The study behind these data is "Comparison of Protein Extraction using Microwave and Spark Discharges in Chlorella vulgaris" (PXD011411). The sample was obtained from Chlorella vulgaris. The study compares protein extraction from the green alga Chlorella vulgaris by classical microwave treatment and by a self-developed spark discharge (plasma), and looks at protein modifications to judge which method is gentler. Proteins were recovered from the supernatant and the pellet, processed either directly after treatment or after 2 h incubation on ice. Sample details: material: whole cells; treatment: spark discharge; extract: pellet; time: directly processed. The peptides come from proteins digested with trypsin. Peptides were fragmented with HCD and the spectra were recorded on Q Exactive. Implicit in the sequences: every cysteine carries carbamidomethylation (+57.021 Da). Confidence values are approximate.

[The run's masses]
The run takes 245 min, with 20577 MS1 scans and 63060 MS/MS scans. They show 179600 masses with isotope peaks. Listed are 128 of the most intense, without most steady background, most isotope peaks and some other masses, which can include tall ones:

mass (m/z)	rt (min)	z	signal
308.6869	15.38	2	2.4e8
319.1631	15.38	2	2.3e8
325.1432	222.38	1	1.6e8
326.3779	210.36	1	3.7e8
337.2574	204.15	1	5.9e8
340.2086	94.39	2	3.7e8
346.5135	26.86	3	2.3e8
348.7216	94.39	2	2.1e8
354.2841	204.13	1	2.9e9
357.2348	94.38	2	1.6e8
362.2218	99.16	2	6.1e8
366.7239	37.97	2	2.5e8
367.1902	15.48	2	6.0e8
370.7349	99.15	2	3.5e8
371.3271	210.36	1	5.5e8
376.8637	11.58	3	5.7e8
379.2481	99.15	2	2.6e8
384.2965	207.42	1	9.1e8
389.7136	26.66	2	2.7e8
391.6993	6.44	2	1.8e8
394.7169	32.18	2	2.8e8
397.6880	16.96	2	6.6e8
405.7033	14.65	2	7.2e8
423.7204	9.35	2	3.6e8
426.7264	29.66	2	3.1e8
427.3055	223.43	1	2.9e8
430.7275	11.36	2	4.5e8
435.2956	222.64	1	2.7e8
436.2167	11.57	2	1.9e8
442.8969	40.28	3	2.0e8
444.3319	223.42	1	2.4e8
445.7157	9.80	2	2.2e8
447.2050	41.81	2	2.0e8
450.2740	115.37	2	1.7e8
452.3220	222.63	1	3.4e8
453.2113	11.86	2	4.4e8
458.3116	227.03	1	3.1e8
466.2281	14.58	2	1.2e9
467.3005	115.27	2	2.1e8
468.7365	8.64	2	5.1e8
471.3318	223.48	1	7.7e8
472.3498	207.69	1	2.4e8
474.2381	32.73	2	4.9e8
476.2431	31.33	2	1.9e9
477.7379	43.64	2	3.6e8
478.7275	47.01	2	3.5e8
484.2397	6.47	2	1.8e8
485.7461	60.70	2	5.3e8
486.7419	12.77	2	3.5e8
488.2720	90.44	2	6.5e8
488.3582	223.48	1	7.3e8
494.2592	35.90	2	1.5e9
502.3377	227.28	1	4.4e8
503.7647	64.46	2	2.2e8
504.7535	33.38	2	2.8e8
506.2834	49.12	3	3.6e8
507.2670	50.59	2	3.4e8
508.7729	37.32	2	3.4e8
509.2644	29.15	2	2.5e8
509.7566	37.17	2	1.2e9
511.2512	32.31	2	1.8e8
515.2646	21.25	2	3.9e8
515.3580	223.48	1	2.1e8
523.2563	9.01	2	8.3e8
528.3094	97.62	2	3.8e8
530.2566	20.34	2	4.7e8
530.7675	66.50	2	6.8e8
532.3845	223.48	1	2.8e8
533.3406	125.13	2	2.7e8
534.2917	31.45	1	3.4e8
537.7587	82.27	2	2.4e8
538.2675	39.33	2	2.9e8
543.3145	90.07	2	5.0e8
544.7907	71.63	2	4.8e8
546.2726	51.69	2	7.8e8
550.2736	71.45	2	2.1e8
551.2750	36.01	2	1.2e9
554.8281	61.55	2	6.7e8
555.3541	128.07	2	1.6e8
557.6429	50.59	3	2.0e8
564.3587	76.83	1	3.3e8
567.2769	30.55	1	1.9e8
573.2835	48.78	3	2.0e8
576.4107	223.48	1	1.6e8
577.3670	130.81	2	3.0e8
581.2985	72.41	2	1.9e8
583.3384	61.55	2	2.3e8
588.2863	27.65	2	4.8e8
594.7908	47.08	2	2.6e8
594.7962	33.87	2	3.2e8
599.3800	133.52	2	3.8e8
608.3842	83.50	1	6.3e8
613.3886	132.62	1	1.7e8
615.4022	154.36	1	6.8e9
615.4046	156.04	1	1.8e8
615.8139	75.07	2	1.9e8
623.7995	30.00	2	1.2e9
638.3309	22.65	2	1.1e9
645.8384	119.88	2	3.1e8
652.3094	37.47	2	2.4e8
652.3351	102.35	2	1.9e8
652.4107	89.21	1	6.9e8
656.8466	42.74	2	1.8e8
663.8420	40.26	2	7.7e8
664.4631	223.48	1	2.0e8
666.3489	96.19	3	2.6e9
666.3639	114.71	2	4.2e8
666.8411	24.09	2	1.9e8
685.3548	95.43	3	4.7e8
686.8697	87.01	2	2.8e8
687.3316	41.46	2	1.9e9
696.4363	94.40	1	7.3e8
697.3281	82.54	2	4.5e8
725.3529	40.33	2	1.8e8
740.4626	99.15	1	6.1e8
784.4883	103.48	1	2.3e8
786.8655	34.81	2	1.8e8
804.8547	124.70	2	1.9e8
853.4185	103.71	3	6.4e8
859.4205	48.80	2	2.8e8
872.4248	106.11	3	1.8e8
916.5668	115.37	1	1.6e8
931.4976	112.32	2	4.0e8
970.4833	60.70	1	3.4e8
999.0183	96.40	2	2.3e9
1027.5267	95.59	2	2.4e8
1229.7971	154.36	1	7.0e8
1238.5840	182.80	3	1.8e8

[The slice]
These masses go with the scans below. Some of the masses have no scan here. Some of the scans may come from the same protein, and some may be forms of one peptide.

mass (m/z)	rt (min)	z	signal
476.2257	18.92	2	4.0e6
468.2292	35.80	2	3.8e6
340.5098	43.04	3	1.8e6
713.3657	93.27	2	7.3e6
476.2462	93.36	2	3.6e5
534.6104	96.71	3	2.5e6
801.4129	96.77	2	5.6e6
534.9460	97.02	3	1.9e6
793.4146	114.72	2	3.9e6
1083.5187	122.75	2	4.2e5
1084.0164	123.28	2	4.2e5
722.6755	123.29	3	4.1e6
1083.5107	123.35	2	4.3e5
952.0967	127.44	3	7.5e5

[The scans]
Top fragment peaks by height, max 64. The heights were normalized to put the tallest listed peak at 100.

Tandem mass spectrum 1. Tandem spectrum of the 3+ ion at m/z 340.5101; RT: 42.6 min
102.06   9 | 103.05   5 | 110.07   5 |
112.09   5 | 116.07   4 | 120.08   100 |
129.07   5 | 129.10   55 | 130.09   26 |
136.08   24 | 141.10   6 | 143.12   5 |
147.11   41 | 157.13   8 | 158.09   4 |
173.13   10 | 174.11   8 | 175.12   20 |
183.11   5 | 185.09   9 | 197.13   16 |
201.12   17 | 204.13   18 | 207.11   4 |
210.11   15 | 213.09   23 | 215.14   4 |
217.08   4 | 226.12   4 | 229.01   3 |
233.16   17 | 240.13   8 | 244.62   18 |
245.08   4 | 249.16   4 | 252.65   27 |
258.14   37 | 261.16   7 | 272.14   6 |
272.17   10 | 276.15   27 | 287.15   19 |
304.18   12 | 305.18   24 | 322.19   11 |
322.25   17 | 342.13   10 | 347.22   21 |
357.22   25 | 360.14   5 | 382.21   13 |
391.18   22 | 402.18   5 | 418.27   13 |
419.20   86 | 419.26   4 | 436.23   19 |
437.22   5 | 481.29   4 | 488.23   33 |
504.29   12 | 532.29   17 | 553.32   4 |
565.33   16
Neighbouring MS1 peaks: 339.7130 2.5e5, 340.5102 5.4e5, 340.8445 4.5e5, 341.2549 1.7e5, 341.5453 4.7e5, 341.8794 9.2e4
Labelled peaks: 147.11 y1, 276.15 y2, 391.18 y3, 488.23 y4, 244.62 y4^2, 304.18 b2, 419.20 b3, 210.11 b3^2, 532.29 b4, 129.10 y1-18, 130.09 y1-17, 258.14 y2-18, 287.15 b2-17, 402.18 b3-17, 504.29 a4, 185.09 internal PD-28, 213.09 internal PD, 217.08 internal DE-28, 245.08 internal DE, 272.14 internal RD, 342.13 internal PDE, 102.06 E immonium, 112.09 R-17 immonium, 120.08 F immonium
Best hit: FRDIPDEK (confident, 99%)
Source protein: lactoylglutathione lyase (D9Q98_003052, A0A9D4TVW1)

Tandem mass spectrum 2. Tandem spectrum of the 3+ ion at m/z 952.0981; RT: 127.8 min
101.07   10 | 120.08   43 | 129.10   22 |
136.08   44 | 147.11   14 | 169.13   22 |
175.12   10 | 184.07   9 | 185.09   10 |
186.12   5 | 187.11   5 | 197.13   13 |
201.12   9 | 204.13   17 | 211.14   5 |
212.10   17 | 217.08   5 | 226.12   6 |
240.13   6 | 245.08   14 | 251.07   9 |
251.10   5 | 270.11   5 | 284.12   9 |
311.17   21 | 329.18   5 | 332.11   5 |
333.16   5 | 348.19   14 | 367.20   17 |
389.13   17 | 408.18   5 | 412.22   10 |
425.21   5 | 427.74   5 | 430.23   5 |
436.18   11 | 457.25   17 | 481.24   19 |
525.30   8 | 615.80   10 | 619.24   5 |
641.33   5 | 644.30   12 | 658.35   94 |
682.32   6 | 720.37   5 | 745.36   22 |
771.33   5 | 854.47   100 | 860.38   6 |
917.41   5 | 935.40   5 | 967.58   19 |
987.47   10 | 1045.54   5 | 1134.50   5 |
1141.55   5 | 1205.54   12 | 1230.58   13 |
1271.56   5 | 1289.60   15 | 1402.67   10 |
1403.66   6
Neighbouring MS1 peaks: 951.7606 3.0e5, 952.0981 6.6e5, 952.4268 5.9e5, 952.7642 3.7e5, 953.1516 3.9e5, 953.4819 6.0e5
Labelled peaks: 147.11 y1, 204.13 y2, 367.20 y3, 481.24 y4, 644.30 y5, 745.36 y6, 987.47 y8, 1134.50 y9, 1205.54 y10, 251.10 b2, 436.18 b4, 682.32 b6, 129.10 y1-18, 186.12 y2-18, 187.11 y2-17, 1141.55 y10-64, 1402.67 y12-64, 408.18 a4, 284.12 internal GPE, 333.16 internal NAF, 120.08 F immonium, 136.08 Y immonium
Best hit: YSNAFVGYGPETTNFAM(ox)ELTYNYGK at M+1 (confident, 98%)
Source protein: lactoylglutathione lyase (D9Q98_003052, A0A9D4TVW1)

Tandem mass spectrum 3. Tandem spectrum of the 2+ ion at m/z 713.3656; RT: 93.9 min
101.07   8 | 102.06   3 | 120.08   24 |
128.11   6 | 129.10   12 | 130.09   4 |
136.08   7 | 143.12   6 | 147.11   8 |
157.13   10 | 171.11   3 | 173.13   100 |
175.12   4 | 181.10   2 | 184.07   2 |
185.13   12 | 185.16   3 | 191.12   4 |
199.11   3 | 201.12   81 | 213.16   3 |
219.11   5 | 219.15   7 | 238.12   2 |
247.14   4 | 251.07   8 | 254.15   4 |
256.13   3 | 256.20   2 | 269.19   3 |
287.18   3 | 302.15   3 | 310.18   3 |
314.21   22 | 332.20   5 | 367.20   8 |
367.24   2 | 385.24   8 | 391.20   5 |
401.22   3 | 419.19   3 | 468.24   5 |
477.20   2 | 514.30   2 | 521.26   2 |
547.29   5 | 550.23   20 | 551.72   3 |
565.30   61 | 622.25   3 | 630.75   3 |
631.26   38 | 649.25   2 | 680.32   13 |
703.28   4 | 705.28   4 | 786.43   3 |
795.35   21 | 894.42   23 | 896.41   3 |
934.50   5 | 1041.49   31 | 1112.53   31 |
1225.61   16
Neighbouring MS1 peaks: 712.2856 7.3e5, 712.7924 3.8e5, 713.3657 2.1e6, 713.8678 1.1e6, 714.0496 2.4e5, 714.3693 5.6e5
Labelled peaks: 147.11 y1, 310.18 y2, 367.20 y3, 468.24 y4, 565.30 y5, 680.32 y6, 795.35 y7, 894.42 y8, 1041.49 y9, 1112.53 y10, 1225.61 y11, 201.12 b2, 314.21 b3, 385.24 b4, 129.10 y1-18, 130.09 y1-17, 547.29 y5-18, 367.24 b4-18, 514.30 b5-18, 173.13 a2, 157.13 internal IA-28, 171.11 internal PT-28, 181.10 internal PT-18, 185.13 internal IA, 185.16 internal VI-28, 191.12 internal AF-28, 199.11 internal PT, 213.16 internal VI, 219.11 internal AF, 219.15 internal FV-28, 238.12 internal PTG-18, 247.14 internal FV, 256.13 internal PTG, 332.20 internal IAF, 419.19 internal PTGY, 120.08 F immonium, 136.08 Y immonium
Best hit: TVIAFVDDPTGYK (confident, 99%)
Source protein: lactoylglutathione lyase (D9Q98_003052, A0A9D4TVW1)

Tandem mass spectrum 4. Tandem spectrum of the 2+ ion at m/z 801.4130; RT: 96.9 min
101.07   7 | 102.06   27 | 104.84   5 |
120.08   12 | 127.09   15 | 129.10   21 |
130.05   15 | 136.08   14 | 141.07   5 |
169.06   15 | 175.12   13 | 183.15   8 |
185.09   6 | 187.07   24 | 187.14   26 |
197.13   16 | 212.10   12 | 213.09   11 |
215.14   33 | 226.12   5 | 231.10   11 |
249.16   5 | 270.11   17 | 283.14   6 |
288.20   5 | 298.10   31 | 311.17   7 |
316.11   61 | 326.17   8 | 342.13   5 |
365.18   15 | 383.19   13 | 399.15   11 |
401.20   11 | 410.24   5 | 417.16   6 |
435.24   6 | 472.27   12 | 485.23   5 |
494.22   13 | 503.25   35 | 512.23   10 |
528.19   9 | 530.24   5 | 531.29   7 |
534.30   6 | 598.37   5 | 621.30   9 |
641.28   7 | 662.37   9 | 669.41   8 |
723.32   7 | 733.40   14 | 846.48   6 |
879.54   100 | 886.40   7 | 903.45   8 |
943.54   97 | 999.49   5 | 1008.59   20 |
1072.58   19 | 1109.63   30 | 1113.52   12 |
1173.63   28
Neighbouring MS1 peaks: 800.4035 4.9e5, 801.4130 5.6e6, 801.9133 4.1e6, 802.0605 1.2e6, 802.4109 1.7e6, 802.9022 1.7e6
Labelled peaks: 175.12 y1, 288.20 y2, 435.24 y3, 534.30 y4, 662.37 y5, 733.40 y6, 846.48 y7, 943.54 y8, 472.27 y8^2, 1072.58 y9, 1173.63 y10, 187.07 b2, 316.11 b3, 530.24 b5, 598.37 y5-64, 669.41 y6-64, 879.54 y8-64, 1008.59 y9-64, 1109.63 y10-64, 169.06 b2-18, 298.10 b3-18, 512.23 b5-18, 641.28 b6-18, 102.06 a1, 401.20 internal GEIT, 410.24 internal PLAQ, 101.07 Q immonium
Best hit: EGEITEPLAQVM(ox)LR (confident, 99%)
Source protein: lactoylglutathione lyase (D9Q98_003052, A0A9D4TVW1)

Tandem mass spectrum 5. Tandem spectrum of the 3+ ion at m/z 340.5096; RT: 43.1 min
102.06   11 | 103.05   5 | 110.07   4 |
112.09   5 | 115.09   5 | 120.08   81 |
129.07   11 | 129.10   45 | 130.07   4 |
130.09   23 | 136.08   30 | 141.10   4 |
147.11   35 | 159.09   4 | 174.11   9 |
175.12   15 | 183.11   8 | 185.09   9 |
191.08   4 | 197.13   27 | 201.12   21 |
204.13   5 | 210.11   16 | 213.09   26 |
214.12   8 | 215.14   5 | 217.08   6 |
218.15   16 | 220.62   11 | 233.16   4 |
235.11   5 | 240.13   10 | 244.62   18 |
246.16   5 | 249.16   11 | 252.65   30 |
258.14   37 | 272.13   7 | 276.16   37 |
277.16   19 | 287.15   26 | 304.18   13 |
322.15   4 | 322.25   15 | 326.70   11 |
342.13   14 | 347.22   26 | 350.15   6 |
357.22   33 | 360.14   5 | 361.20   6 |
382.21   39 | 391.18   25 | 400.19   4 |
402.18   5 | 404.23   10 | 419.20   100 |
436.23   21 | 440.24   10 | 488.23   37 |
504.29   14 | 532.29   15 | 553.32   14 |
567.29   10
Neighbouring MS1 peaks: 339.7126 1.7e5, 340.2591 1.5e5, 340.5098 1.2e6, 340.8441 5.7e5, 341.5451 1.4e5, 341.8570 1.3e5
The same precursor as scan 1. Recurring here: that scan's b3, b3^2, b4, y1, y2, y3, y4 and y4^2.
Labelled peaks: 147.11 y1, 276.16 y2, 391.18 y3, 488.23 y4, 244.62 y4^2, 304.18 b2, 419.20 b3, 210.11 b3^2, 532.29 b4, 129.10 y1-18, 130.09 y1-17, 258.14 y2-18, 287.15 b2-17, 402.18 b3-17, 504.29 a4, 185.09 internal PD-28, 213.09 internal PD, 272.13 internal RD, 342.13 internal PDE, 102.06 E immonium, 112.09 R-17 immonium, 120.08 F immonium
Best hit: FRDIPDEK (confident, 99%)
Source protein: lactoylglutathione lyase (D9Q98_003052, A0A9D4TVW1)

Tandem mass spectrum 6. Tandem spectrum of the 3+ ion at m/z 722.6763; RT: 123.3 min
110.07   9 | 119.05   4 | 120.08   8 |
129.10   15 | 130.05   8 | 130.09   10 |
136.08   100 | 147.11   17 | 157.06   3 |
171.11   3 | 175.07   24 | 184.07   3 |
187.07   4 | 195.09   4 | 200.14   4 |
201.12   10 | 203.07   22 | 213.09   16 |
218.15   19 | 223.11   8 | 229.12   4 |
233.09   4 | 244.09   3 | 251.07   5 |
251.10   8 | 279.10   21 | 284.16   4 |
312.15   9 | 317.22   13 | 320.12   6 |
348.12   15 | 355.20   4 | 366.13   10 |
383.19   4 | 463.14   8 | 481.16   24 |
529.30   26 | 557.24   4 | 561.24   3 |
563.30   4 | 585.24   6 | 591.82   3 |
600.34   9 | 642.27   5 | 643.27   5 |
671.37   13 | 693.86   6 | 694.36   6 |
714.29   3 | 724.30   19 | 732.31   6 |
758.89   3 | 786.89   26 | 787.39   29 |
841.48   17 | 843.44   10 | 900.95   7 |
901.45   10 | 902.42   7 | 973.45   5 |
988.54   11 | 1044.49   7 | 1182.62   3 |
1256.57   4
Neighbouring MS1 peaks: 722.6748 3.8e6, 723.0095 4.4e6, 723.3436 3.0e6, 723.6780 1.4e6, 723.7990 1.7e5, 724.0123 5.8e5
Labelled peaks: 147.11 y1, 218.15 y2, 317.22 y3, 529.30 y5, 600.34 y6, 671.37 y7, 841.48 y9, 988.54 y10, 563.30 y11^2, 1182.62 y12, 591.82 y12^2, 693.86 y14^2, 786.89 y16^2, 843.44 y17^2, 900.95 y18^2, 203.07 b2, 366.13 b3, 481.16 b4, 129.10 y1-18, 130.09 y1-17, 200.14 y2-18, 201.12 y2-17, 348.12 b3-18, 463.14 b4-18, 175.07 a2, 171.11 internal IG, 187.07 internal GE, 195.09 internal GH, 213.09 internal PD, 223.11 internal SY-28, 229.12 internal DI, 233.09 internal SY-18, 244.09 internal GEG, 251.10 internal SY, 279.10 internal YD, 312.15 internal PDV, 383.19 internal APDV, 110.07 H immonium, 120.08 F immonium, 136.08 Y immonium, 694.36 y14^2 isotope, 787.39 y16^2 isotope, 901.45 y18^2 isotope
Best hit: DSYDIGEGFGHFGIAAPDVAK (confident, 99%)
Source protein: lactoylglutathione lyase (D9Q98_003052, A0A9D4TVW1)

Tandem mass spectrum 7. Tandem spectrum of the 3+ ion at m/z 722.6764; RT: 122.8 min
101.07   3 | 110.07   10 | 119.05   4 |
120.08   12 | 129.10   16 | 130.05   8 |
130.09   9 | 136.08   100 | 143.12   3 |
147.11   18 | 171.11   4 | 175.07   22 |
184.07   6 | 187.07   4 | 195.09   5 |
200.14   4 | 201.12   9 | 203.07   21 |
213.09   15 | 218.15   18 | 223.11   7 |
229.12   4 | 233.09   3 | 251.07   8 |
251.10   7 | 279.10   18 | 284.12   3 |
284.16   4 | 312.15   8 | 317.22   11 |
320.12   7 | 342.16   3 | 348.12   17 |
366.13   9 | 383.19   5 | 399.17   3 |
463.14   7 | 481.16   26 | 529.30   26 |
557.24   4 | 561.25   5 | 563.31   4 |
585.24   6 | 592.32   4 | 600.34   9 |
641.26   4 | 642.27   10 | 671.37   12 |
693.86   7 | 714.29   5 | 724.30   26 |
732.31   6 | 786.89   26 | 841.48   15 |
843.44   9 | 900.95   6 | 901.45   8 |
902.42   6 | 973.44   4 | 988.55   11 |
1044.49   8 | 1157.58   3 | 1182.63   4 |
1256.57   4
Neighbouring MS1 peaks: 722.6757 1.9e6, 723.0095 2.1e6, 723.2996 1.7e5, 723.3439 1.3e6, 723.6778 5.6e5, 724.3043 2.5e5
Same precursor as scan 6. Recurring here: that scan's y9, y10, y11^2, y12, y14^2, y16^2, y17^2 and y18^2.
Labelled peaks: 147.11 y1, 218.15 y2, 317.22 y3, 529.30 y5, 600.34 y6, 671.37 y7, 841.48 y9, 988.55 y10, 563.31 y11^2, 1182.63 y12, 693.86 y14^2, 786.89 y16^2, 843.44 y17^2, 900.95 y18^2, 203.07 b2, 366.13 b3, 481.16 b4, 129.10 y1-18, 130.09 y1-17, 200.14 y2-18, 201.12 y2-17, 348.12 b3-18, 463.14 b4-18, 175.07 a2, 143.12 internal IG-28, 171.11 internal IG, 187.07 internal GE, 195.09 internal GH, 213.09 internal PD, 223.11 internal SY-28, 229.12 internal DI, 233.09 internal SY-18, 251.10 internal SY, 279.10 internal YD, 284.12 internal APD, 312.15 internal PDV, 342.16 internal FGH, 383.19 internal APDV, 110.07 H immonium, 120.08 F immonium, 136.08 Y immonium, 901.45 y18^2 isotope
Best hit: DSYDIGEGFGHFGIAAPDVAK (confident, 99%)
Source protein: lactoylglutathione lyase (D9Q98_003052, A0A9D4TVW1)

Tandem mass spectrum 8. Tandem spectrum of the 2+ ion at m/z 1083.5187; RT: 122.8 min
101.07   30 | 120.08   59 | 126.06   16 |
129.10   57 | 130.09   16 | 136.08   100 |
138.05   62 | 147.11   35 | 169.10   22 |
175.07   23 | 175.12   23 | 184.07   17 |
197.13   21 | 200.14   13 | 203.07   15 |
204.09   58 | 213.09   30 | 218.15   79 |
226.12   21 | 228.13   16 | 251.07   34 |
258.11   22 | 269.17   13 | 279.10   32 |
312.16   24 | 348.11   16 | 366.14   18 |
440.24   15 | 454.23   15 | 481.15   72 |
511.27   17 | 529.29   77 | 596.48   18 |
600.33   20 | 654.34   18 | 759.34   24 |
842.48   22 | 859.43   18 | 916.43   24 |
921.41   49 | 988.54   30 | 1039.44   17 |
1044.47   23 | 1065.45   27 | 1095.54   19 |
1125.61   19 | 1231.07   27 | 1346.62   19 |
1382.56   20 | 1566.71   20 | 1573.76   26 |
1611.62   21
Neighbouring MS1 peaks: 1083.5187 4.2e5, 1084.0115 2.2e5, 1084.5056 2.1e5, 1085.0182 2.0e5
Same neutral mass as scan 7, in a different charge state and at about the same time. Recurring here: that scan's b2, b4, y1, y2, y5, y6 and y10.
Labelled peaks: 147.11 y1, 218.15 y2, 529.29 y5, 600.33 y6, 988.54 y10, 1125.61 y11, 203.07 b2, 481.15 b4, 1382.56 b13, 129.10 y1-18, 130.09 y1-17, 200.14 y2-18, 654.34 y7-17, 348.11 b3-18, 175.07 a2, 169.10 internal AP, 213.09 internal PD, 279.10 internal YD, 312.16 internal PDV, 120.08 F immonium, 136.08 Y immonium
Best hit: DSYDIGEGFGHFGIAAPDVAK (fairly confident, 90%)
Source protein: lactoylglutathione lyase (D9Q98_003052, A0A9D4TVW1)

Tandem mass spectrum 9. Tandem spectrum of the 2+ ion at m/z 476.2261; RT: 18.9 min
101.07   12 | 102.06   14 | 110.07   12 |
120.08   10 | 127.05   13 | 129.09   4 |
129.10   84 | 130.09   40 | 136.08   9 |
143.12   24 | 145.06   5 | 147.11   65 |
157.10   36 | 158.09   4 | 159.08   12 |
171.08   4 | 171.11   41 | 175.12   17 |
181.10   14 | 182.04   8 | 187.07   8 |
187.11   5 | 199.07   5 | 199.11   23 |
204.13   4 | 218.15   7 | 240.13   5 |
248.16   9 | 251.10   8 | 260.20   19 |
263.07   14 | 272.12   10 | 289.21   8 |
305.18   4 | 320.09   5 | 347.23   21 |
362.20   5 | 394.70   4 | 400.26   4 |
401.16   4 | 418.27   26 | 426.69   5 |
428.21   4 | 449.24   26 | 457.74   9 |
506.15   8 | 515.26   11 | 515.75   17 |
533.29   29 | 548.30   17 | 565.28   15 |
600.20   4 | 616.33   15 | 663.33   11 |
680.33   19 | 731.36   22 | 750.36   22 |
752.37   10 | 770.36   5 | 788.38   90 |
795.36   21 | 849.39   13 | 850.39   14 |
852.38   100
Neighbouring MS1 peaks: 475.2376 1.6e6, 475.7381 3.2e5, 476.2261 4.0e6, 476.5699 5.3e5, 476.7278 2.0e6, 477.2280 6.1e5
Labelled peaks: 147.11 y1, 260.20 y2, 347.23 y3, 418.27 y4, 533.29 y5, 680.33 y6, 795.36 y7, 852.38 y8, 426.69 y8^2, 157.10 b2, 272.12 b3, 130.09 y1-17, 400.26 y4-18, 616.33 y6-64, 731.36 y7-64, 788.38 y8-64, 394.70 y8-64^2, 129.10 a2, 159.08 internal AS, 187.07 internal DA, 263.07 internal DM(ox), 320.09 internal GDM(ox)
Best hit: VGDM(ox)DASIK (confident, 99%)
Source protein: lactoylglutathione lyase (D9Q98_003052, A0A9D4TVW1)

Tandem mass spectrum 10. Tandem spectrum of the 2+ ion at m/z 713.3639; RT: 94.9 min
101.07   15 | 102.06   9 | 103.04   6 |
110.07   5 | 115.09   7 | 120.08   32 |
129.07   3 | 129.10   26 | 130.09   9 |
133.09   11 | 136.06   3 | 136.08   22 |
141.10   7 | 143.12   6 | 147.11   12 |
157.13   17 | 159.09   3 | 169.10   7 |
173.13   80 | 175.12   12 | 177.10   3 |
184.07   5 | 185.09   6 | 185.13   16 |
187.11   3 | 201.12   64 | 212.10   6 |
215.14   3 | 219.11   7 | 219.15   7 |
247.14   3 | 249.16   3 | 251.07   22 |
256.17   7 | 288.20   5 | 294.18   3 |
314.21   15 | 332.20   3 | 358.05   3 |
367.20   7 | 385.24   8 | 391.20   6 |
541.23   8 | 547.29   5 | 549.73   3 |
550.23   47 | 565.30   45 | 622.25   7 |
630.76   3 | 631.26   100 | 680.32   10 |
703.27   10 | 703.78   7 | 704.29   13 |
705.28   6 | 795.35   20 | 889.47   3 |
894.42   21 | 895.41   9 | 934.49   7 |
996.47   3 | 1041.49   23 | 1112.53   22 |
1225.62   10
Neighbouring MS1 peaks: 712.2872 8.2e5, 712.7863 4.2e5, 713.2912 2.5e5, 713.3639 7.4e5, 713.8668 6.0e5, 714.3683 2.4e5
The same precursor as scan 3. The peaks in common include scan 3's y3, y5, y6, y7, y8, y9, y10 and y11.
Labelled peaks: 147.11 y1, 367.20 y3, 565.30 y5, 680.32 y6, 795.35 y7, 894.42 y8, 1041.49 y9, 1112.53 y10, 1225.62 y11, 201.12 b2, 314.21 b3, 385.24 b4, 129.10 y1-18, 130.09 y1-17, 547.29 y5-18, 173.13 a2, 157.13 internal IA-28, 185.13 internal IA, 219.11 internal AF, 219.15 internal FV-28, 247.14 internal FV, 332.20 internal IAF, 120.08 F immonium, 136.08 Y immonium
Best hit: TVIAFVDDPTGYK (confident, 99%)
Source protein: lactoylglutathione lyase (D9Q98_003052, A0A9D4TVW1)

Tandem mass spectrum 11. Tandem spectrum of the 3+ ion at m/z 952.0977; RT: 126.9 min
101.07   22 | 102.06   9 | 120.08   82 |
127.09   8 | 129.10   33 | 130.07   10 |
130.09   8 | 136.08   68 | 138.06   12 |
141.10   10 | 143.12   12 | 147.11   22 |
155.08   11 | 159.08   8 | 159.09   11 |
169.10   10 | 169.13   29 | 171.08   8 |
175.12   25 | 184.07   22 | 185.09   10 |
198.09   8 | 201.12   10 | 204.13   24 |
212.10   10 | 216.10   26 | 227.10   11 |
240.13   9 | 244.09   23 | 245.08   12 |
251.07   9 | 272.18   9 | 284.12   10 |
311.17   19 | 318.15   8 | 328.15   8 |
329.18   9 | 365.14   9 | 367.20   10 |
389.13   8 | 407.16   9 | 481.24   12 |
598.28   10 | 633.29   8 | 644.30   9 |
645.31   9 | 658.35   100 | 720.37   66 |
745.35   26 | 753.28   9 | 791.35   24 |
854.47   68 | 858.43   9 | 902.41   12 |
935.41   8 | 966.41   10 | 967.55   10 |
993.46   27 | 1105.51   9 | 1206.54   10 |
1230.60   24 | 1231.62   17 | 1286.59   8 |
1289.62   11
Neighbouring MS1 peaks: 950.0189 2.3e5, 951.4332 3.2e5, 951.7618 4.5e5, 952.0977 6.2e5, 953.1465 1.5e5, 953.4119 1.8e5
Labelled peaks: 147.11 y1, 204.13 y2, 367.20 y3, 481.24 y4, 644.30 y5, 745.35 y6, 858.43 y7, 365.14 b3, 902.41 b8, 1286.59 b12, 129.10 y1-18, 130.09 y1-17, 284.12 internal GPE, 318.15 internal YGP, 328.15 internal PET, 102.06 E immonium, 120.08 F immonium, 136.08 Y immonium
Best hit: YSNAFVGYGPETTNFAM(ox)ELTYNYGK at M+1 (fairly confident, 85%); or something else (doubtful, 15%)
Source protein: lactoylglutathione lyase (D9Q98_003052, A0A9D4TVW1)

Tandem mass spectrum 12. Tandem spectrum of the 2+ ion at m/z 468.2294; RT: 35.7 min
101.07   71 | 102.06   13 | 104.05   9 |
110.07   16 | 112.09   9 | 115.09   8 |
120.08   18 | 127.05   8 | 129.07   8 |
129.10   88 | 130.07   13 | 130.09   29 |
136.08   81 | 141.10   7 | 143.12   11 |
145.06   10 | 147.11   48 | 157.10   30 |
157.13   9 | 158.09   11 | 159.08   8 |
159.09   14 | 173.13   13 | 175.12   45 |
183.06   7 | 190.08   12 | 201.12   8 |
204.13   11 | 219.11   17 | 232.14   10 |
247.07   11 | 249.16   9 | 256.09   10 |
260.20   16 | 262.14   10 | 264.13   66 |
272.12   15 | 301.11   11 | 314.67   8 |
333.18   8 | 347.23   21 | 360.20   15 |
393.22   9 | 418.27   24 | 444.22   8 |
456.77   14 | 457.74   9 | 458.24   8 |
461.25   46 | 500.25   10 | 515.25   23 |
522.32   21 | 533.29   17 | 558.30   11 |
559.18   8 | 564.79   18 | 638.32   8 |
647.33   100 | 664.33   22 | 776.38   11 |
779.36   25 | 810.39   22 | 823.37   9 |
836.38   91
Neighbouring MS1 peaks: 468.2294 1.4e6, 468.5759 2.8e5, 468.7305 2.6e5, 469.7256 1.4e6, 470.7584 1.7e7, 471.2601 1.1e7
Compared with scan 9, this peptide measures about 15.99 Da lighter. Shared peaks include that scan's b2, b3, y1, y2, y3, y4 and y5. Shifted by that mass: that scan's y6 to 664.33, y7 to 779.36, y8 to 836.38.
Labelled peaks: 147.11 y1, 260.20 y2, 347.23 y3, 418.27 y4, 533.29 y5, 664.33 y6, 779.36 y7, 836.38 y8, 157.10 b2, 272.12 b3, 130.09 y1-17, 201.12 y4-17^2, 129.10 a2, 104.05 M immonium
Best hit: VGDMDASIK (confident, 99%)
Source protein: lactoylglutathione lyase (D9Q98_003052, A0A9D4TVW1)

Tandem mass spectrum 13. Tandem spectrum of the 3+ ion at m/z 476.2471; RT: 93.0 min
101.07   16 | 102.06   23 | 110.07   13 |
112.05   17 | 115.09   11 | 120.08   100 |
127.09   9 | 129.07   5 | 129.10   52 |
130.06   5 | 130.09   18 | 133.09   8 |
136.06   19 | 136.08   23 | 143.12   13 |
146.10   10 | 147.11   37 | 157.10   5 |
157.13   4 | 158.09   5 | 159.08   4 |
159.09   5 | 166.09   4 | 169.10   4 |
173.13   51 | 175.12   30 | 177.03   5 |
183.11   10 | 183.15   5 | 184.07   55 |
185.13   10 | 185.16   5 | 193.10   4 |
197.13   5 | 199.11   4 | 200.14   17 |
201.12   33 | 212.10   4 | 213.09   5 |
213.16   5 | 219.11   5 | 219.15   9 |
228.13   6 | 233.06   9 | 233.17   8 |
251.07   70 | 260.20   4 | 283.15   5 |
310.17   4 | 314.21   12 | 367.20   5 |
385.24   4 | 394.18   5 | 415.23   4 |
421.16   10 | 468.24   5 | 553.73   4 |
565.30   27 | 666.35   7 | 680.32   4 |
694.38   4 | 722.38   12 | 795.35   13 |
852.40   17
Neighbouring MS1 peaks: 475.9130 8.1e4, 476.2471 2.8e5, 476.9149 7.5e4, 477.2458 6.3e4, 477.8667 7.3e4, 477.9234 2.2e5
Labelled peaks: 147.11 y1, 310.17 y2, 367.20 y3, 468.24 y4, 565.30 y5, 283.15 y5^2, 680.32 y6, 795.35 y7, 201.12 b2, 314.21 b3, 385.24 b4, 129.10 y1-18, 130.09 y1-17, 183.11 b2-18, 173.13 a2, 120.08 F immonium, 136.08 Y immonium
Best hit: TVIAFVDDPTGYK at M+1 (confident, 99%)
Source protein: lactoylglutathione lyase (D9Q98_003052, A0A9D4TVW1)

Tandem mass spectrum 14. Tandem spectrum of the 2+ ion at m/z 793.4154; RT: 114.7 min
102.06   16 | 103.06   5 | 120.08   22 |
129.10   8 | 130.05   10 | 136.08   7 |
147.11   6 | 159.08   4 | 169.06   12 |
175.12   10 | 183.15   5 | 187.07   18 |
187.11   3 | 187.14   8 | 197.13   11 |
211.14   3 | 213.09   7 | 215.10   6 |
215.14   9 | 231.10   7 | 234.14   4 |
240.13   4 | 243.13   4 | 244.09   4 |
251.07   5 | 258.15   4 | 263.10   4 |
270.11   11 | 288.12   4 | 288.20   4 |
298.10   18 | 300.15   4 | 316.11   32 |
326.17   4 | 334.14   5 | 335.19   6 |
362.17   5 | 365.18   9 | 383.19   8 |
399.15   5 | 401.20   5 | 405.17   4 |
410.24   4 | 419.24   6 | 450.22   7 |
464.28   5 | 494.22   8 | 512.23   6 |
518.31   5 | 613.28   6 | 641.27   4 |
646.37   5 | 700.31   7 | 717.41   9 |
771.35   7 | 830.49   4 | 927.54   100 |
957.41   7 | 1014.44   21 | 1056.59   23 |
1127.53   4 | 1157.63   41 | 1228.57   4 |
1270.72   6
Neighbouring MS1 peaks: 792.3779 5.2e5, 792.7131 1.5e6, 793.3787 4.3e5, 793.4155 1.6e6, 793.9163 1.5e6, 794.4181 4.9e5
Compared with scan 4, this peptide measures about 16.00 Da lighter. The peaks in common include scan 4's b2, b3, y1 and y2. Shifted by that mass: that scan's y3 to 419.24, y4 to 518.31, y5 to 646.37, y6 to 717.41, y7 to 830.49.
Labelled peaks: 175.12 y1, 288.20 y2, 419.24 y3, 518.31 y4, 646.37 y5, 717.41 y6, 830.49 y7, 927.54 y8, 464.28 y8^2, 1056.59 y9, 1157.63 y10, 1270.72 y11, 187.07 b2, 316.11 b3, 169.06 b2-18, 298.10 b3-18, 512.23 b5-18, 102.06 a1, 159.08 a2, 288.12 a3, 183.15 internal PL-28, 187.14 internal IT-28, 197.13 internal IT-18, 211.14 internal PL, 213.09 internal TE-18, 215.14 internal IT, 231.10 internal TE, 243.13 internal EI, 300.15 internal GEI, 401.20 internal GEIT, 410.24 internal PLAQ
Best hit: EGEITEPLAQVMLR (confident, 99%)
Source protein: lactoylglutathione lyase (D9Q98_003052, A0A9D4TVW1)
Probable co-eluting peptide: VDFAATTGVEGVTLGGEASYDTSK, charge 3, m/z 792.38; its peaks: 147.11 y1, 215.10 b2, 234.14 y2, 335.19 y3, 362.17 b3, 450.22 y4, 613.28 y5, 771.35 y7, 957.41 y9, 1014.44 y10, 1127.53 y11, 1228.57 y12

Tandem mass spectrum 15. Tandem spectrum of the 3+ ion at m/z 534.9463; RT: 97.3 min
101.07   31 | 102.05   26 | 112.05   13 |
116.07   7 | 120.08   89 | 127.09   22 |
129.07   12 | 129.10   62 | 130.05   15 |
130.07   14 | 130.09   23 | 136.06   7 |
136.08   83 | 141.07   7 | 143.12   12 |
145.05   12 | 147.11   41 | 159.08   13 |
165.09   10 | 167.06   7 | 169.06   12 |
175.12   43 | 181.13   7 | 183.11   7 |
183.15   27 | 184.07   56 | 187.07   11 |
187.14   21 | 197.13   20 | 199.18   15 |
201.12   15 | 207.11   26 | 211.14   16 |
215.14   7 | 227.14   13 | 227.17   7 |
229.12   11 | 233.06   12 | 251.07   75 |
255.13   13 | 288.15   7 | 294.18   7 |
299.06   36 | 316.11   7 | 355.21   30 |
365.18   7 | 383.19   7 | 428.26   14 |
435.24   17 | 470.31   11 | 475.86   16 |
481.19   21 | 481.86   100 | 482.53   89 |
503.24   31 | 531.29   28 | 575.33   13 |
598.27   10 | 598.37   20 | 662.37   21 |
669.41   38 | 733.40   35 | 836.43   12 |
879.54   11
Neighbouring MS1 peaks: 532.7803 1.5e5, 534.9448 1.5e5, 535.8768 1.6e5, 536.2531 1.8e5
Labelled peaks: 175.12 y1, 435.24 y3, 662.37 y5, 733.40 y6, 187.07 b2, 316.11 b3, 470.31 y4-64, 598.37 y5-64, 669.41 y6-64, 879.54 y8-64, 169.06 b2-18, 102.05 a1, 159.08 a2, 101.07 Q immonium
Best hit: EGEITEPLAQVM(ox)LR at M+1 (leaning, 75%); or something else (doubtful, 25%)
Source protein: lactoylglutathione lyase (D9Q98_003052, A0A9D4TVW1), if the peptide is right

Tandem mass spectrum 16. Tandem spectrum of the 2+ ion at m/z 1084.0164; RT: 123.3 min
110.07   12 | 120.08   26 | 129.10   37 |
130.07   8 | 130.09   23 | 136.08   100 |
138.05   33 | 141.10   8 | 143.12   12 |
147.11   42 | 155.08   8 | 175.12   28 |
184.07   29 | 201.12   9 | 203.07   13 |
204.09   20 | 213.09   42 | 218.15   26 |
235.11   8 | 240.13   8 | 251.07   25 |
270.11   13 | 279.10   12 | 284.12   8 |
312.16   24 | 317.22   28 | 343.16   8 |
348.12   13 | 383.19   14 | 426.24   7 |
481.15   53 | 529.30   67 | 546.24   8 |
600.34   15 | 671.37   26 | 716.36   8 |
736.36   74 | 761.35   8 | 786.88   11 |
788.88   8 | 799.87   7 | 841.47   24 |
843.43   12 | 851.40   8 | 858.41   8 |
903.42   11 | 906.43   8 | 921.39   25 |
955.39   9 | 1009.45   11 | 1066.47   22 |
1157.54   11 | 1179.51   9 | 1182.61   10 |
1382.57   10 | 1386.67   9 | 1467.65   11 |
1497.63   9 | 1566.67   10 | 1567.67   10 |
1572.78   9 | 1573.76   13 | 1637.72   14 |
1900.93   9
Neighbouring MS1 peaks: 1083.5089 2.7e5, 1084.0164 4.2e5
Labelled peaks: 147.11 y1, 218.15 y2, 317.22 y3, 529.30 y5, 600.34 y6, 671.37 y7, 841.47 y9, 1182.61 y12, 1572.78 y16, 786.88 y16^2, 843.43 y17^2, 203.07 b2, 481.15 b4, 1382.57 b13, 1566.67 b15, 1637.72 b16, 129.10 y1-18, 130.09 y1-17, 201.12 y2-17, 348.12 b3-18, 213.09 internal PD, 240.13 internal AAP, 279.10 internal YD, 284.12 internal APD, 312.16 internal PDV, 383.19 internal APDV, 110.07 H immonium, 120.08 F immonium, 136.08 Y immonium, 1567.67 b15 isotope
Best hit: DSYDIGEGFGHFGIAAPDVAK at M+1 (confident, 99%)
Source protein: lactoylglutathione lyase (D9Q98_003052, A0A9D4TVW1)

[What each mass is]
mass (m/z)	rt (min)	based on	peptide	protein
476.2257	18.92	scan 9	VGDM(ox)DASIK	lactoylglutathione lyase (A0A9D4TVW1)
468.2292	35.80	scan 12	VGDMDASIK	lactoylglutathione lyase (A0A9D4TVW1)
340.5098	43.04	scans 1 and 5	FRDIPDEK	lactoylglutathione lyase (A0A9D4TVW1)
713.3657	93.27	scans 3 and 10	TVIAFVDDPTGYK	lactoylglutathione lyase (A0A9D4TVW1)
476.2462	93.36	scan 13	TVIAFVDDPTGYK at M+1	lactoylglutathione lyase (A0A9D4TVW1)
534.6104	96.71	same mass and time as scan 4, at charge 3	EGEITEPLAQVM(ox)LR	lactoylglutathione lyase (A0A9D4TVW1)
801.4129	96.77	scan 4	EGEITEPLAQVM(ox)LR	lactoylglutathione lyase (A0A9D4TVW1)
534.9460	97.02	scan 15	EGEITEPLAQVM(ox)LR at M+1 (uncertain)	lactoylglutathione lyase (A0A9D4TVW1), if the peptide is right
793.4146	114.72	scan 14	EGEITEPLAQVMLR	lactoylglutathione lyase (A0A9D4TVW1)
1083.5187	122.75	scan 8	DSYDIGEGFGHFGIAAPDVAK	lactoylglutathione lyase (A0A9D4TVW1)
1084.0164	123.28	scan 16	DSYDIGEGFGHFGIAAPDVAK at M+1	lactoylglutathione lyase (A0A9D4TVW1)
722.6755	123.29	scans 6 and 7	DSYDIGEGFGHFGIAAPDVAK	lactoylglutathione lyase (A0A9D4TVW1)
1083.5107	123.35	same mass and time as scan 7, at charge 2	DSYDIGEGFGHFGIAAPDVAK	lactoylglutathione lyase (A0A9D4TVW1)
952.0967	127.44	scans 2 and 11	YSNAFVGYGPETTNFAM(ox)ELTYNYGK at M+1	lactoylglutathione lyase (A0A9D4TVW1)

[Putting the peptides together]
- Scans 1, 2, 3, 4, 5, 6, 7, 8, 9, 10, 11, 12, 13, 14 and 16: 6 peptides of lactoylglutathione lyase (D9Q98_003052, A0A9D4TVW1). These scans cover residues 57-65, 78-131, 155-167 and 174-187 of its 315 residues. Scan 15 may belong here too.